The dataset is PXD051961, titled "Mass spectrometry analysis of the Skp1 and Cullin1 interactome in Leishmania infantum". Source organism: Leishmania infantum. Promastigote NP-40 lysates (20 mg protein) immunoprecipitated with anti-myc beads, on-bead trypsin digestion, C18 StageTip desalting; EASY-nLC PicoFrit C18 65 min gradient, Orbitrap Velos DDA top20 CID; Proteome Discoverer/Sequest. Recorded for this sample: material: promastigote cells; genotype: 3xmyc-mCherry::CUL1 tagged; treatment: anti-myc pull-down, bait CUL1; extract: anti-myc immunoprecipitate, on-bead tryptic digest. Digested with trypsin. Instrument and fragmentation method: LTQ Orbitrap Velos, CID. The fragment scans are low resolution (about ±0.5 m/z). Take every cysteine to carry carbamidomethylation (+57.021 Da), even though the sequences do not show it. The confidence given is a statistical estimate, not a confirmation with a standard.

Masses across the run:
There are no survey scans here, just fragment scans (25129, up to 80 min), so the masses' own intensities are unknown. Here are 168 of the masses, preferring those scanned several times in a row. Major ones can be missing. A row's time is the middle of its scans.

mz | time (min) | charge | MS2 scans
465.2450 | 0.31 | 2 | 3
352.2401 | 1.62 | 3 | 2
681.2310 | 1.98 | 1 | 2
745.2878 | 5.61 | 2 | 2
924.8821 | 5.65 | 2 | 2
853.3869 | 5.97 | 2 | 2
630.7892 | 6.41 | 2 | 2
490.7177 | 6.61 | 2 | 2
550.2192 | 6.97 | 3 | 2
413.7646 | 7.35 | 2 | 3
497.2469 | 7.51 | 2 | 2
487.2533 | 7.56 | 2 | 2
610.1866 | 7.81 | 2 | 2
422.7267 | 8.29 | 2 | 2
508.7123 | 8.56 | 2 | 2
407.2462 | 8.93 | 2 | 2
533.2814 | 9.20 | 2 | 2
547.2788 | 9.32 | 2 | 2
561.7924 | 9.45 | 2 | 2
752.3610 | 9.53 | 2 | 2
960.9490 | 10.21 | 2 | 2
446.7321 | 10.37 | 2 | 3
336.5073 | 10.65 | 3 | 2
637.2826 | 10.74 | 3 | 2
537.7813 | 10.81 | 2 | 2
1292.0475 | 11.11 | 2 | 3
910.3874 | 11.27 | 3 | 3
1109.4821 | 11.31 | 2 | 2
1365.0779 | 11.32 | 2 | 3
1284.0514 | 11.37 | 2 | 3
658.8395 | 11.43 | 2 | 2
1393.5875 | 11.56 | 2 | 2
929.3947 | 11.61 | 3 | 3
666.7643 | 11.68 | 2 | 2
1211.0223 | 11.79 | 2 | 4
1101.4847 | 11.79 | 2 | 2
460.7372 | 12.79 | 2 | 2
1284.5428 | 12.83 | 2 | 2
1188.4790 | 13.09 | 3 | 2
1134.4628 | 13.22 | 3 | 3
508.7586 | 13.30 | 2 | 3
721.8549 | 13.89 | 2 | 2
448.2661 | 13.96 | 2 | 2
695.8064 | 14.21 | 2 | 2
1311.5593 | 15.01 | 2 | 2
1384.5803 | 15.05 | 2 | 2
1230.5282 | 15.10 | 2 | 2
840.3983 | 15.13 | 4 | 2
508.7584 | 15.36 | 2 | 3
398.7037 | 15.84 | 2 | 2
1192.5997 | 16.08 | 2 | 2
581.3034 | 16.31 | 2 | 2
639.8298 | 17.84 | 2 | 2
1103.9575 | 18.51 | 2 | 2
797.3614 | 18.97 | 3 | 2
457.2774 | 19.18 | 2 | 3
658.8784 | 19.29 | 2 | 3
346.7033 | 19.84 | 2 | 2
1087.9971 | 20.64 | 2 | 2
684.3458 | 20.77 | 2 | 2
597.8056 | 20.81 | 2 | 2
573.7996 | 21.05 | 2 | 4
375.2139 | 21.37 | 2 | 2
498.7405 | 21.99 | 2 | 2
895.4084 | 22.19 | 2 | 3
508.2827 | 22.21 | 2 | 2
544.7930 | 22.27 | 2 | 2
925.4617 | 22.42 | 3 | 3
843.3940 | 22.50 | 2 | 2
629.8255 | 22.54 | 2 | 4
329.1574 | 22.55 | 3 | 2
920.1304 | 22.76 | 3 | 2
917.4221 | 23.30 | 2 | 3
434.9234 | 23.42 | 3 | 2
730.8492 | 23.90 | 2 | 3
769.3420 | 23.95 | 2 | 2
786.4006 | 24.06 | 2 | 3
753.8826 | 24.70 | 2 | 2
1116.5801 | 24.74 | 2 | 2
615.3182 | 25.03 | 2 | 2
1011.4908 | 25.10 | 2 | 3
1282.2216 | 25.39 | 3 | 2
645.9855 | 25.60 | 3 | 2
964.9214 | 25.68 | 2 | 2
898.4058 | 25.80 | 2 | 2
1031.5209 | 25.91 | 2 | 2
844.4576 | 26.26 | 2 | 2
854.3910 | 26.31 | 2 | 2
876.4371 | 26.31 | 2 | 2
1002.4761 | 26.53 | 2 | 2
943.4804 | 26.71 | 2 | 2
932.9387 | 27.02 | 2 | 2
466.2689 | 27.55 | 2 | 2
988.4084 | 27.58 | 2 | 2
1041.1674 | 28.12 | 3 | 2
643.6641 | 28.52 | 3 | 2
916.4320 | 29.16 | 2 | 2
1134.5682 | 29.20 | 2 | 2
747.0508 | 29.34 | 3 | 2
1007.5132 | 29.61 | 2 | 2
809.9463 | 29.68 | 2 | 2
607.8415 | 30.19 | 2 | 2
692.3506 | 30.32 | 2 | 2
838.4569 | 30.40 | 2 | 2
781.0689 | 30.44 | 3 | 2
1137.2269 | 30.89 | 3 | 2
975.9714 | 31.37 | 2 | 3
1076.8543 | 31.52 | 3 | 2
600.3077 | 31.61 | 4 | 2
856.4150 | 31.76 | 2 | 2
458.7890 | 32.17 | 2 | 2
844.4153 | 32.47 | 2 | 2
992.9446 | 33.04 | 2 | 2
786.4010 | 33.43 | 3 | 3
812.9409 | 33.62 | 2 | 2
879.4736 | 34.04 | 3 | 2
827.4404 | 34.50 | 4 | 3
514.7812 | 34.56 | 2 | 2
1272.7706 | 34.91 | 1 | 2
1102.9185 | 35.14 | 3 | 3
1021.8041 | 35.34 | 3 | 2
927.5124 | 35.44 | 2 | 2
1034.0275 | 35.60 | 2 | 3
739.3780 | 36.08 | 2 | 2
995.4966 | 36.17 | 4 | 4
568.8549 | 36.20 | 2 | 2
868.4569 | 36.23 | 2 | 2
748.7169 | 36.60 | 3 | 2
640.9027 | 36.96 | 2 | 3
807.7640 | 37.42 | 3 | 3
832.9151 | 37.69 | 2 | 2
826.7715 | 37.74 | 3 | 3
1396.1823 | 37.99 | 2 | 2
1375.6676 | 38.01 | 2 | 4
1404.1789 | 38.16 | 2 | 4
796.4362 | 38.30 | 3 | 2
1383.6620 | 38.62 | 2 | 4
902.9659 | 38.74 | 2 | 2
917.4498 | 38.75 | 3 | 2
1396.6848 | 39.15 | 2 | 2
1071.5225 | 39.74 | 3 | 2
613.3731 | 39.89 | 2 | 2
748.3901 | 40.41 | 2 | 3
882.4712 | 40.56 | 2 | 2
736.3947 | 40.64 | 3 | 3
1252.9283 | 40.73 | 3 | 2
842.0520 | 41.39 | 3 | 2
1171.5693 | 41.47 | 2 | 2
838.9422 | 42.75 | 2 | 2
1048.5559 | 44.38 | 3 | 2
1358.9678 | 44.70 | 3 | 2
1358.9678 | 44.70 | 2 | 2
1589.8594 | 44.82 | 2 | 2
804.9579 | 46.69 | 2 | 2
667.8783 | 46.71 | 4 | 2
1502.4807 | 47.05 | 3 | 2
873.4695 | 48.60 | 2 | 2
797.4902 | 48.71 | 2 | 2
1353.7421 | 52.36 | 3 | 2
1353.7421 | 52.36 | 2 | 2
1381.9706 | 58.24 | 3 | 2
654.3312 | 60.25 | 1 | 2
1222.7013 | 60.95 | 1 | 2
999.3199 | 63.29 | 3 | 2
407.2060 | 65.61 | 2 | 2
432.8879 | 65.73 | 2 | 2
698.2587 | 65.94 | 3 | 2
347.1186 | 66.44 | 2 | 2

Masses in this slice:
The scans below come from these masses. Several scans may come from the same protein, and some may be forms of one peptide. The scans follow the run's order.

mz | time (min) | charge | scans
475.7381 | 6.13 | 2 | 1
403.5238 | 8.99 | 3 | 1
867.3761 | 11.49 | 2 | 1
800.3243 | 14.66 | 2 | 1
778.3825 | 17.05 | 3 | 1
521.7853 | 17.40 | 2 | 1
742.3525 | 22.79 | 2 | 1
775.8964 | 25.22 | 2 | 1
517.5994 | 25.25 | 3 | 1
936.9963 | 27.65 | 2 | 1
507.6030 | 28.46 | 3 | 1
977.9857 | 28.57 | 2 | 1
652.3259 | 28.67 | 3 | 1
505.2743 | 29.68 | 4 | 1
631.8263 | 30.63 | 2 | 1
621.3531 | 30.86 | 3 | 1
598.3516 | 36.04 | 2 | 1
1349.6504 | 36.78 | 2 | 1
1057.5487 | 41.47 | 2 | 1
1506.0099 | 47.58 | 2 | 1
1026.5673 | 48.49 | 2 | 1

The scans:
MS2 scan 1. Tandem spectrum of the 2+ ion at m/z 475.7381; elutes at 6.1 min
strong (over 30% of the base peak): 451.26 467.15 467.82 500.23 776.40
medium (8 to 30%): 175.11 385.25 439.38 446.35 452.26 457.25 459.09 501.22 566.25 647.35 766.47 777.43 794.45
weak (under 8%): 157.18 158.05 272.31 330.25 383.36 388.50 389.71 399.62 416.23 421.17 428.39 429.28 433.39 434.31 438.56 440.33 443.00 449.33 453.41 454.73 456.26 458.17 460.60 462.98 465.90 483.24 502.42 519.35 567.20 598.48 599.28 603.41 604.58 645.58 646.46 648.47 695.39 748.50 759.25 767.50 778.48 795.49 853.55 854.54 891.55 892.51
Ions assigned:
500.23,b4
451.26,y3
467.15,precursor-H2O^2+
776.40,b6
175.11,y1
452.26,y3 iso1
501.22,b4 iso1
777.43,b6 iso1
566.25,y4
794.45,y6
385.25,b3
647.35,b5
483.24,b4-NH3
695.39,y5
567.20,y4 iso1
795.49,y6 iso1
157.18,y1-H2O
434.31,y3-NH3
648.47,b5 iso1
Putative peptide: RVEDFER
Confidence: 0.99

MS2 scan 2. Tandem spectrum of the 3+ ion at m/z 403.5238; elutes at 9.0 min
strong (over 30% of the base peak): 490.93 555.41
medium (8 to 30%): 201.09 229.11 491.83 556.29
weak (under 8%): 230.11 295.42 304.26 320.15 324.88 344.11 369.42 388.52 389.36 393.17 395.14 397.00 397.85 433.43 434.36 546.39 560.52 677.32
Ions assigned:
490.93,y7^2+
555.41,y8^2+
229.11,b2
201.09,a2
397.85,precursor-H2O^3+
546.39,y8-H2O^2+
304.26,y2
Putative peptide: VEDFEREER
Confidence: 0.99

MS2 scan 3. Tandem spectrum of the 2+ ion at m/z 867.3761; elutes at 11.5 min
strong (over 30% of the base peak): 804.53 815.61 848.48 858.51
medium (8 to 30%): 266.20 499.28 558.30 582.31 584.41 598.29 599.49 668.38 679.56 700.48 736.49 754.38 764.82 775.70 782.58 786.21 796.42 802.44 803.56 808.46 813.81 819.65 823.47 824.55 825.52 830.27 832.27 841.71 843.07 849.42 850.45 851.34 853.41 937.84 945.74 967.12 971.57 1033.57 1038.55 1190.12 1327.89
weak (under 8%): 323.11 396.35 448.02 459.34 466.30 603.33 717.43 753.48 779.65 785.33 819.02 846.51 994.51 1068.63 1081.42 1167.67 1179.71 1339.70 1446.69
Ions assigned: none made
Putative peptide: not identified

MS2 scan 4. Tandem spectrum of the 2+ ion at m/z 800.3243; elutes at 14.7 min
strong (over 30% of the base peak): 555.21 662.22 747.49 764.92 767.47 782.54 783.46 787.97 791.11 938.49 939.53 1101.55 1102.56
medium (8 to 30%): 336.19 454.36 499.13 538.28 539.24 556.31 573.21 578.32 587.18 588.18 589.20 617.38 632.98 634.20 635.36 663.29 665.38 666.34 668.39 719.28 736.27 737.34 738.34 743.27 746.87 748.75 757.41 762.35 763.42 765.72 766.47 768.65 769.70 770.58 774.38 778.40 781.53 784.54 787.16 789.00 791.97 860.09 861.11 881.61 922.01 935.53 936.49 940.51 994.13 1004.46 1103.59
Ions assigned:
938.49,y9
791.11,precursor-H2O^2+
1101.55,y10
939.53,y9 iso1
662.22,b5
1102.56,y10 iso1
665.38,y6
632.98,y11^2+
935.53,b8
766.47,y7
663.29,b5 iso1
578.32,y5
719.28,b6
666.34,y6 iso1
499.13,b4
936.49,b8 iso1
1004.46,b9-H2O
336.19,b3
Putative peptide: GYDYYGDTSNM(ox)AAR
Confidence: 0.99

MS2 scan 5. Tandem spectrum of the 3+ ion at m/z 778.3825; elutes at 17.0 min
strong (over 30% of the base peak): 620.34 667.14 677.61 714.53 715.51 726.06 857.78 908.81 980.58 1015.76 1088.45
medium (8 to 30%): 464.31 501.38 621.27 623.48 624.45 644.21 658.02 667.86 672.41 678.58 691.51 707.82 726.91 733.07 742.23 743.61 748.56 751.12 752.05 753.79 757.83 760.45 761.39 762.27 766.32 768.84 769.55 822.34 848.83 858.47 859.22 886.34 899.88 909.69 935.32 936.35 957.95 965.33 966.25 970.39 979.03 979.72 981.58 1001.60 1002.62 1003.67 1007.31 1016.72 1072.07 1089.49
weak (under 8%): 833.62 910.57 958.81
Ions assigned:
726.06,y23^3+
857.78,b19^2+
677.61,y15^2+
667.14,b14^2+
620.34,y6
1088.45,y12 or y23^2+
980.58,b10
762.27,y8
1001.60,y11
751.12,b16^2+
1002.62,y11 iso1
691.51,y7
623.48,b13^2+
981.58,b10 iso1
464.31,y4
621.27,y6 iso1
957.95,y21^2+
979.03,b22^2+
833.62,y9
Putative peptide: ASPYPQHAGAPPASPAAAAGVSSDR
Confidence: 0.99

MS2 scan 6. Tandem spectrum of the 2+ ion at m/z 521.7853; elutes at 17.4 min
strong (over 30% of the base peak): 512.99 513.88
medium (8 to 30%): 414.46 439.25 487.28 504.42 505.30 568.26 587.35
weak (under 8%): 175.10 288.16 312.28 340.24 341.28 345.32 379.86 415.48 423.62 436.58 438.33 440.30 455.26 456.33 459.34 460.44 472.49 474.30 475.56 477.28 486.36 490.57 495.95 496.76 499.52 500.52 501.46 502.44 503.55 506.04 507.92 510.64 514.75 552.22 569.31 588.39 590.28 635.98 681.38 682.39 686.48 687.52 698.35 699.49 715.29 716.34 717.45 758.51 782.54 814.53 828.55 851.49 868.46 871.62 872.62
Ions assigned:
512.99,precursor-H2O^2+
587.35,y5
439.25,b6-NH3
686.48,y6
474.30,y4
588.39,y5 iso1
345.32,y3
681.38,b8-NH3
871.62,y9
698.35,b8
340.24,b5-NH3
868.46,b10
440.30,b6-NH3 iso1
687.52,y6 iso1
438.33,b6-H2O
175.10,y1
851.49,b10-NH3
872.62,y9 iso1
682.39,b8-NH3 iso1
814.53,y8
Putative peptide: GNGGAVLEGIR
Confidence: 0.99

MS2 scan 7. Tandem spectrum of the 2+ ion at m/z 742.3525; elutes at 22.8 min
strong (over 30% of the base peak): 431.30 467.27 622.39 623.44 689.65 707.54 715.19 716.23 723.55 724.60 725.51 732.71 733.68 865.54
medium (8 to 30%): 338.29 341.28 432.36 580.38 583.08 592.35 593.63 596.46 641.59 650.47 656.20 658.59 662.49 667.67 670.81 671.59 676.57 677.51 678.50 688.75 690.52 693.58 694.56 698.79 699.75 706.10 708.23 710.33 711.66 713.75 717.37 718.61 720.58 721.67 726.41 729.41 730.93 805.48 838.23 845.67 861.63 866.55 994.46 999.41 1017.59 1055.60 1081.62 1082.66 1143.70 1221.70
Ions assigned:
733.68,precursor-H2O^2+
865.54,y7
467.27,y3
1081.62,y9
994.46,y8
866.55,y7 iso1
580.38,y4
338.29,y2
693.58,y5
1017.59,b10
1082.66,y9 iso1
Putative peptide: ETTASEGDLLEYR
Confidence: 0.99

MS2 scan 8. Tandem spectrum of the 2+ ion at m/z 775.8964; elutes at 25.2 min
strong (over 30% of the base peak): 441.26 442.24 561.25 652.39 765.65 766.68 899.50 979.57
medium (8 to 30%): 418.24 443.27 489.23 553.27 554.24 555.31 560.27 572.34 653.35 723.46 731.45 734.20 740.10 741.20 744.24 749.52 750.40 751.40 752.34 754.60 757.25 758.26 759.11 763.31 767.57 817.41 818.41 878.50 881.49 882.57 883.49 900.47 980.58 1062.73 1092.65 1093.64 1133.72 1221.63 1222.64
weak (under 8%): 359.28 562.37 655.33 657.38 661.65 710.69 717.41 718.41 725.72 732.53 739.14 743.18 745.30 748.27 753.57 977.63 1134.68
Ions assigned:
765.65,y6
652.39,y5
441.26,b4-H2O
979.57,y8
899.50,b8
882.57,b8-NH3
489.23,y4
554.24,b5-H2O
1092.65,y9
980.58,y8 iso1
653.35,y5 iso1
878.50,y7
881.49,b8-H2O
1093.64,y9 iso1
900.47,b8 iso1
418.24,y3
883.49,b8-NH3 iso1
1062.73,b9
1133.72,b10
572.34,b5
1221.63,y10
1134.68,b10 iso1
655.33,b6-H2O
Putative peptide: NNTEITLIYANER
Confidence: 0.99

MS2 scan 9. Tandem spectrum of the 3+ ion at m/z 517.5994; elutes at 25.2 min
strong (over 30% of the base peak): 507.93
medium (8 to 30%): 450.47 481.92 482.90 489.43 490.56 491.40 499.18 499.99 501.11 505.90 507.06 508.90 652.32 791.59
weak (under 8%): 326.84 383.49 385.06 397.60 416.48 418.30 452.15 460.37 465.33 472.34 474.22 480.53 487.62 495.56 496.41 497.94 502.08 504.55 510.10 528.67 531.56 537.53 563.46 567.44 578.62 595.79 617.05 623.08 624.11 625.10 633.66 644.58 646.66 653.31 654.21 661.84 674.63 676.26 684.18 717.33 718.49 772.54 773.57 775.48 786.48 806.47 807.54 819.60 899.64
The same neutral mass as scan 8, at another charge and at about the same time. Recurring here: scan 8's b8, y3, y4 and y5.
Ions assigned:
490.56,y8^2+
652.32,y5
450.47,b8^2+
489.43,y4
786.48,b7
418.30,y3
653.31,y5 iso1
899.64,b8
Putative peptide: NNTEITLIYANER
Confidence: 0.90

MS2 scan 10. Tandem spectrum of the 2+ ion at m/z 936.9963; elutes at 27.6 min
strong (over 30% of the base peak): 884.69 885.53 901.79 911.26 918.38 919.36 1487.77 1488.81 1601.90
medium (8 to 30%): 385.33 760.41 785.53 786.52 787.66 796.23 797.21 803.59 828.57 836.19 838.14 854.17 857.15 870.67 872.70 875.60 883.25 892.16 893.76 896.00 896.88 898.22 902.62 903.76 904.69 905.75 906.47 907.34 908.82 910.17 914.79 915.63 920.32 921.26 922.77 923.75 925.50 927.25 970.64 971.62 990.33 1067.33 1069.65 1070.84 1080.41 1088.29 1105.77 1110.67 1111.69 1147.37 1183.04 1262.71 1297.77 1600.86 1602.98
Ions assigned:
1487.77,b16
1488.81,b16 iso1
1601.90,b17 iso1
1600.86,b17
970.64,y9
385.33,y3
1069.65,y10
785.53,y7
Putative peptide: SSNESAGGIVGQSTLVIPR as its M+1 isotope
Confidence: 0.50
Also possible: SSNESAGGIVGQ(deam)STLVIPR 0.10
A deamidated peptide is hard to tell from a heavier isotope of the unmodified one.

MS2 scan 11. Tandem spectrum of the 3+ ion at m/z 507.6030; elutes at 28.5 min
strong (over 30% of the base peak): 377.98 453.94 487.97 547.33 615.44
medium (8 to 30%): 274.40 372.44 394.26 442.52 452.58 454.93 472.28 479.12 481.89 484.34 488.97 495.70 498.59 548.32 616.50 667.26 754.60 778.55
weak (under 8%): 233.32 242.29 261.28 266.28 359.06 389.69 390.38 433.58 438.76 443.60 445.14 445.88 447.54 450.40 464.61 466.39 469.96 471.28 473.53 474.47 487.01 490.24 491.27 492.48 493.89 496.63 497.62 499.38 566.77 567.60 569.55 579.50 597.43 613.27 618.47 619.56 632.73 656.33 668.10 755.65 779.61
Ions assigned:
453.94,y7^2+
547.33,y4
487.97,b9^2+
615.44,b6
548.32,y4 iso1
274.40,y4^2+
667.26,y11^2+
778.55,y6
479.12,b9-H2O^2+
484.34,b5-H2O
452.58,b8^2+
372.44,b7^2+
616.50,b6 iso1
618.47,y5
779.61,y6 iso1
450.40,y3
Putative peptide: STSLLIQCAPFQR
Confidence: 0.99

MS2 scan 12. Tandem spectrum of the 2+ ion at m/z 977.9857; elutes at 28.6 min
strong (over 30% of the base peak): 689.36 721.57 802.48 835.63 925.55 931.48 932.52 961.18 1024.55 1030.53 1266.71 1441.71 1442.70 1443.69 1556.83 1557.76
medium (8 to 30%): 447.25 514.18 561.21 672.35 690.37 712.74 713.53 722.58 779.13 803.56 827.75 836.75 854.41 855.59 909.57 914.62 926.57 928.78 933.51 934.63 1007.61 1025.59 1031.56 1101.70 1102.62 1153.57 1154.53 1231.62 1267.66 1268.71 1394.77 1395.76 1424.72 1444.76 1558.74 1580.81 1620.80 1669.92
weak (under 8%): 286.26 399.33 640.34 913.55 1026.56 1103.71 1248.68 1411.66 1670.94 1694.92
Ions assigned:
1441.71,y13
689.36,y6
1442.70,y13 iso1
931.48,y8
721.57,y13^2+
932.52,y8 iso1
835.63,y15^2+
1556.83,y14
802.48,y7
925.55,b8
1266.71,b11
1030.53,y9
1024.55,b9
1557.76,y14 iso1
1267.66,b11 iso1
561.21,y5
1153.57,b10
1101.70,y10
690.37,y6 iso1
1025.59,b9 iso1
779.13,y14^2+
1102.62,y10 iso1
1154.53,b10 iso1
1031.56,y9 iso1
926.57,b8 iso1
928.78,y16^2+
854.41,b7
514.18,b4
803.56,y7 iso1
1394.77,b12
1669.92,y15
1395.76,b12 iso1
672.35,y6-NH3
1424.72,y13-NH3
855.59,b7 iso1
447.25,y4
1007.61,b9-NH3
1670.94,y15 iso1
286.26,b2
1248.68,b11-H2O
913.55,y8-H2O
399.33,b3
Putative peptide: VWLDPNEAVEIQNANSR
Confidence: 0.99

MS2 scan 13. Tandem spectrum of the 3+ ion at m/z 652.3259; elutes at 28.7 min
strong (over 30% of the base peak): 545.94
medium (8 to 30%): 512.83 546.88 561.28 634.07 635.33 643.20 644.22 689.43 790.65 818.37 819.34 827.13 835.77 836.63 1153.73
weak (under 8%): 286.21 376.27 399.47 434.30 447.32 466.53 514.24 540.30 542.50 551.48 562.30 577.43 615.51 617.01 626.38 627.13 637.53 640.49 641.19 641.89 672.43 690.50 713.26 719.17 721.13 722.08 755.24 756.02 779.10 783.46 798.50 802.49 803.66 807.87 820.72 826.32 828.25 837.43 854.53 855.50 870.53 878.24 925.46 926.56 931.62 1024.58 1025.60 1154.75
Same neutral mass as scan 12, in a different charge state and at about the same time. The peaks in common include that scan's b10, y4, y5, y6, y7, y8, y14^2+ and y15^2+.
Ions assigned:
634.07,b11^2+
835.77,y15^2+
790.65,b14^2+
561.28,y5
1153.73,b10
512.83,b9^2+
689.43,y6
779.10,y14^2+
577.43,b10^2+
1024.58,b9
854.53,b7
925.46,b8
286.21,b2
1154.75,b10 iso1
931.62,y8
376.27,y3
802.49,y7
562.30,y5 iso1
551.48,y10^2+
1025.60,b9 iso1
926.56,b8 iso1
672.43,y6-NH3
855.50,b7 iso1
447.32,y4
Putative peptide: VWLDPNEAVEIQNANSR
Confidence: 0.99

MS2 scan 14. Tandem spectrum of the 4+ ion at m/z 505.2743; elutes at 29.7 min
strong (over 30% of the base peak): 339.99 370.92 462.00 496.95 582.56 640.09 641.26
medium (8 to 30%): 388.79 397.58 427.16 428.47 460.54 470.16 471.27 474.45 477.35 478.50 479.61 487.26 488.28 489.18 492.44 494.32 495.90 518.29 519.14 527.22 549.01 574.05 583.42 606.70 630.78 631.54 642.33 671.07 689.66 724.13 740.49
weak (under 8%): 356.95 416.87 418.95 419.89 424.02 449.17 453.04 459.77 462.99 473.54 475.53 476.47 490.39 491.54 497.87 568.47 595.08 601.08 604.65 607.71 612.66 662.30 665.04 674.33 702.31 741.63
Ions assigned:
640.09,y11^2+
370.92,b6^2+
462.00,y8^2+
582.56,y10^2+
339.99,y6^2+ or y9-H2O^3+
428.47,b7^2+
549.01,b9^2+
518.29,y9^2+
740.49,b6
671.07,b11^2+
689.66,y12^2+
527.22,b4
492.44,b8^2+
741.63,b6 iso1
Putative peptide: HLIYNVDQLEDPHLALK
Confidence: 0.98

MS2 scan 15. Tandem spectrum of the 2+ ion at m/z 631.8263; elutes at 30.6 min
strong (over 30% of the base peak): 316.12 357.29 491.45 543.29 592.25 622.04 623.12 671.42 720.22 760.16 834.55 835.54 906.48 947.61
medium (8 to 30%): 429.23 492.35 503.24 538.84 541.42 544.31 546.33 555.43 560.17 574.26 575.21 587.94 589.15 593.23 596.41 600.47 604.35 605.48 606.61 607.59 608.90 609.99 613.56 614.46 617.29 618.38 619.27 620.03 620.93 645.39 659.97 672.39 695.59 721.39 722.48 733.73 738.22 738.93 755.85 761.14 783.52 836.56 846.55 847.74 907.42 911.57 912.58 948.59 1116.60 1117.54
Ions assigned:
834.55,y6
543.29,y4
947.61,y7
671.42,y5
357.29,y3
623.12,precursor-H2O^2+
720.22,b6
906.48,b7
835.54,y6 iso1
592.25,b5
316.12,b3
429.23,b4
538.84,y8^2+
1116.60,b9
948.59,y7 iso1
544.31,y4 iso1
907.42,b7 iso1
574.26,b5-H2O
721.39,b6 iso1
1117.54,b9 iso1
672.39,y5 iso1
593.23,b5 iso1
Putative peptide: DAELYQWPIK
Confidence: 0.99

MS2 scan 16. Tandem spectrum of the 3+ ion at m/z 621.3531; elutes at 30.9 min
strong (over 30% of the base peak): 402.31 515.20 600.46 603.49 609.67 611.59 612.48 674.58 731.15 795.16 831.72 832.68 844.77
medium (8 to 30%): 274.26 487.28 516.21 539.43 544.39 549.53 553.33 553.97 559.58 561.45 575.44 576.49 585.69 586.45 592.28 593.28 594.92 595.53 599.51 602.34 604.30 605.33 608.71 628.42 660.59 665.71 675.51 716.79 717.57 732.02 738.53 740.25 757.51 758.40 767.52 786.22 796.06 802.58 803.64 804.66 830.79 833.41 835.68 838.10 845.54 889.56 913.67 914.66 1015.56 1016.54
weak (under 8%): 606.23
Ions assigned:
674.58,b12^2+
844.77,b15^2+
731.15,b13^2+
795.16,b14^2+
515.20,y4
402.31,y3
757.51,y6
274.26,y2
628.42,y5
516.21,y4 iso1
802.58,b7
553.33,b10^2+
758.40,y6 iso1
803.64,b7 iso1
487.28,y8^2+
835.68,b15-H2O^2+
889.56,b8
Putative peptide: LVEHIPISSEELLQVR
Confidence: 0.99

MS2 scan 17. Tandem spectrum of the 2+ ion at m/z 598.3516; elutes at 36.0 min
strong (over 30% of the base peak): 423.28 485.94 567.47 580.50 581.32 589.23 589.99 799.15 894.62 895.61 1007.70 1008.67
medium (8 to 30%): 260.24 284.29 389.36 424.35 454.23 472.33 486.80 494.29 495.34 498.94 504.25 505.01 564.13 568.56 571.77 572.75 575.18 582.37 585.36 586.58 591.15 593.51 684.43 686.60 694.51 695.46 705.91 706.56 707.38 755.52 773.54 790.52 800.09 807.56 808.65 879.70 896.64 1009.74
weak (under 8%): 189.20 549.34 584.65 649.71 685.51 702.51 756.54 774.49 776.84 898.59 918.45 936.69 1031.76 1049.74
Ions assigned:
894.62,y8
589.23,precursor-H2O^2+
895.61,y8 iso1
423.28,y3
1007.70,y9
494.29,y4
284.29,b3-H2O
706.56,y6
807.56,y7
773.54,b8
755.52,b8-H2O
389.36,b4
424.35,y3 iso1
585.36,b6-H2O
808.65,y7 iso1
790.52,y7-NH3
260.24,y2
684.43,b7-H2O
472.33,b5-H2O
593.51,y5
1031.76,b10-H2O
936.69,b9
702.51,b7
1049.74,b10
774.49,b8 iso1
189.20,b2
918.45,b9-H2O
Putative peptide: TSISTLVAYLK
Confidence: 0.99

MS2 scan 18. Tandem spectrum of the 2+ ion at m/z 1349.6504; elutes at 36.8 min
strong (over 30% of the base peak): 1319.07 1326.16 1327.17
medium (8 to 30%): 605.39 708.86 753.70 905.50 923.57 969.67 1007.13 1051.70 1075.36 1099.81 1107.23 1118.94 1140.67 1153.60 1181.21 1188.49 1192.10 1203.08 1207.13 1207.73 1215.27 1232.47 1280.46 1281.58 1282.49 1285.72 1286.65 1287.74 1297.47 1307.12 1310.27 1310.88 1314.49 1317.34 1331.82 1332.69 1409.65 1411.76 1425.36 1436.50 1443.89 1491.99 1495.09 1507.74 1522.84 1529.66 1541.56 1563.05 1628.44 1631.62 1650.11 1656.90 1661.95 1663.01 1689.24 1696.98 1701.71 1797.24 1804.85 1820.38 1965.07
Ions assigned: none made
Putative peptide: not identified

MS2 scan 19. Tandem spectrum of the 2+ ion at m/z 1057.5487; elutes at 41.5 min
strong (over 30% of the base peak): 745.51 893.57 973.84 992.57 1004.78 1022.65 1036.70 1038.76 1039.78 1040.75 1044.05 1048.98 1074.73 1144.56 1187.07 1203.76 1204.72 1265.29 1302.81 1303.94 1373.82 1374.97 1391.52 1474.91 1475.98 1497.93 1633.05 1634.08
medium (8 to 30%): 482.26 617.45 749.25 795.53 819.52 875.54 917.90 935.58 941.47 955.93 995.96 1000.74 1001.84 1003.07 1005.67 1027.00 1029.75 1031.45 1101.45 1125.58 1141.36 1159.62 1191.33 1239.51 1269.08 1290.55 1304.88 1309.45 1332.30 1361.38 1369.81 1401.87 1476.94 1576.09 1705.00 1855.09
Ions assigned:
1203.76,y10
1302.81,y11
1022.65,b12-H2O
1633.05,y15
1474.91,y13
1373.82,y12
1374.97,y12 iso1
1074.73,y9
1040.75,b12
1475.98,y13 iso1
1303.94,y11 iso1
1634.08,y15 iso1
893.57,b11-H2O
1204.72,y10 iso1
973.84,y8
745.51,y6
1048.98,precursor-H2O^2+
1497.93,b16
1000.74,y19^2+
795.53,b10-NH3
1369.81,b15
1576.09,y14
482.26,b6
617.45,y5
Putative peptide: GGPQAAGTTAVETEVQELLSR
Confidence: 0.90

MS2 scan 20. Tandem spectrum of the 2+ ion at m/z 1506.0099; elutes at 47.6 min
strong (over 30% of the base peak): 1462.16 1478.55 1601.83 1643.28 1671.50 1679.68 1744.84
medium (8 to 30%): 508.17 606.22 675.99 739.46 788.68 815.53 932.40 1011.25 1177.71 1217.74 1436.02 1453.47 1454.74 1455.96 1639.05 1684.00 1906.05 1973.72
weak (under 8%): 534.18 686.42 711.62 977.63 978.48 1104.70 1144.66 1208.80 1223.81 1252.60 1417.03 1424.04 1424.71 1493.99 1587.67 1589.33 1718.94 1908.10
Ions assigned: none made
Putative peptide: none found

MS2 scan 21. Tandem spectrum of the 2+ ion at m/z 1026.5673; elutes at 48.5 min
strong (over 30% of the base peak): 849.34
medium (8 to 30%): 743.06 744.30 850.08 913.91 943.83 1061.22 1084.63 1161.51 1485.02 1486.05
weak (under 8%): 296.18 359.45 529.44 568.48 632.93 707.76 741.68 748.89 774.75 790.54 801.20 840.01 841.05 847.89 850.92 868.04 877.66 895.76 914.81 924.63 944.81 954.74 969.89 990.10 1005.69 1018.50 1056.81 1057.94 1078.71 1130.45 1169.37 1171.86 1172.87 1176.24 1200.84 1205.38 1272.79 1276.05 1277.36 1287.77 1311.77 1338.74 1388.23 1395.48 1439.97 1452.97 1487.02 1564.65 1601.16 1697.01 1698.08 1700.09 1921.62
Ions assigned:
849.34,y16^2+
913.91,y17^2+
743.06,y14^2+
1485.02,y14
943.83,y9
529.44,y5
1697.01,y16
1171.86,y11
1056.81,y10
359.45,y3
1172.87,y11 iso1
1057.94,y10 iso1
944.81,y9 iso1
1311.77,b12
741.68,y7
568.48,b5
Putative peptide: IIEPDPTDDLSDIVAVVLK
Confidence: 0.90

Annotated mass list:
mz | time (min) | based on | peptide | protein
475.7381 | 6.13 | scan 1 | RVEDFER | Hypothetical_protein_-_conserved (A0A6L0XJ62)
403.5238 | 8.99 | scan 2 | VEDFEREER | Hypothetical_protein_-_conserved (A0A6L0XJ62)
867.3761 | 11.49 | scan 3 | unassigned | -
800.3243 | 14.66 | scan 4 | GYDYYGDTSNM(ox)AAR | RAC-B2
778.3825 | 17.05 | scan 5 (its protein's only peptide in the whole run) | ASPYPQHAGAPPASPAAAAGVSSDR | Uncharacterized protein (A4HTL0) (rests on one peptide)
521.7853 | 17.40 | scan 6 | GNGGAVLEGIR | Kinesin-like protein (A0A6L0XIJ3)
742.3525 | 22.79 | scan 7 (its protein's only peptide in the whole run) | ETTASEGDLLEYR | Autophagy-related_protein_24 (A0A6L0Y0W7) (rests on one peptide)
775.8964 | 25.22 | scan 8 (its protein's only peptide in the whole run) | NNTEITLIYANER | NADH-cytochrome b5 reductase (A4HZV4) (rests on one peptide)
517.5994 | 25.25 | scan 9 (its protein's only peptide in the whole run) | NNTEITLIYANER | NADH-cytochrome b5 reductase (A4HZV4) (rests on one peptide)
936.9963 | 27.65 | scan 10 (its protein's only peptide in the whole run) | SSNESAGGIVGQSTLVIPR as its M+1 isotope (only a guess) | Mitochondrial_RNA_binding_complex_1_subunit (A0A6L0XN28), if the peptide is right (rests on one peptide)
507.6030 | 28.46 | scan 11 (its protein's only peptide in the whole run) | STSLLIQCAPFQR | Histone H3 (P40285) (rests on one peptide)
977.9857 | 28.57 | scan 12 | VWLDPNEAVEIQNANSR | Ribosomal_protein_L19e_-_putative (A0A6L0WM87)
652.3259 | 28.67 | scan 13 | VWLDPNEAVEIQNANSR | Ribosomal_protein_L19e_-_putative (A0A6L0WM87)
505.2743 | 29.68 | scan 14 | HLIYNVDQLEDPHLALK | Mitochondrial_RNA_binding_protein_-_putative (A0A6L0XE46)
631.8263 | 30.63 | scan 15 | DAELYQWPIK | Mitochondrial_RNA_binding_protein_-_putative (A0A6L0XE46)
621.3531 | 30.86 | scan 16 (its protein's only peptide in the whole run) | LVEHIPISSEELLQVR | Domain_of_uncharacterized_function_(DUF4139)_-_pu tative (A0A6L0XIZ9) (rests on one peptide)
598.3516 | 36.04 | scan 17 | TSISTLVAYLK | RAC-B2
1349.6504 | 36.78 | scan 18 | unassigned | -
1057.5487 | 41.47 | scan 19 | GGPQAAGTTAVETEVQELLSR | Kinesin-like protein (A0A6L0XIJ3)
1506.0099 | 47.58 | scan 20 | unassigned | -
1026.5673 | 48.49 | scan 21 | IIEPDPTDDLSDIVAVVLK | RAC-B2

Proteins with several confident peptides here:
- Scans 1 and 2: 2 peptides of Hypothetical_protein_-_conserved (LINF_300005900, A0A6L0XJ62). These scans cover residues 99-108 of its 221 residues.
- Scans 4, 17 and 21: 3 peptides of adenylate cyclase (RAC-B2, A4HX85). These scans cover residues 111-129, 534-544 and 1077-1090 of its 1399 residues.
- Scans 6 and 19: 2 peptides of Kinesin-like protein (LINF_190007400, A0A6L0XIJ3). These scans cover residues 8-28 and 52-62 of its 841 residues.
- Scans 14 and 15: 2 peptides of Mitochondrial_RNA_binding_protein_-_putative (LINF_230015400, A0A6L0XE46). These scans cover residues 239-255 and 296-305 of its 348 residues.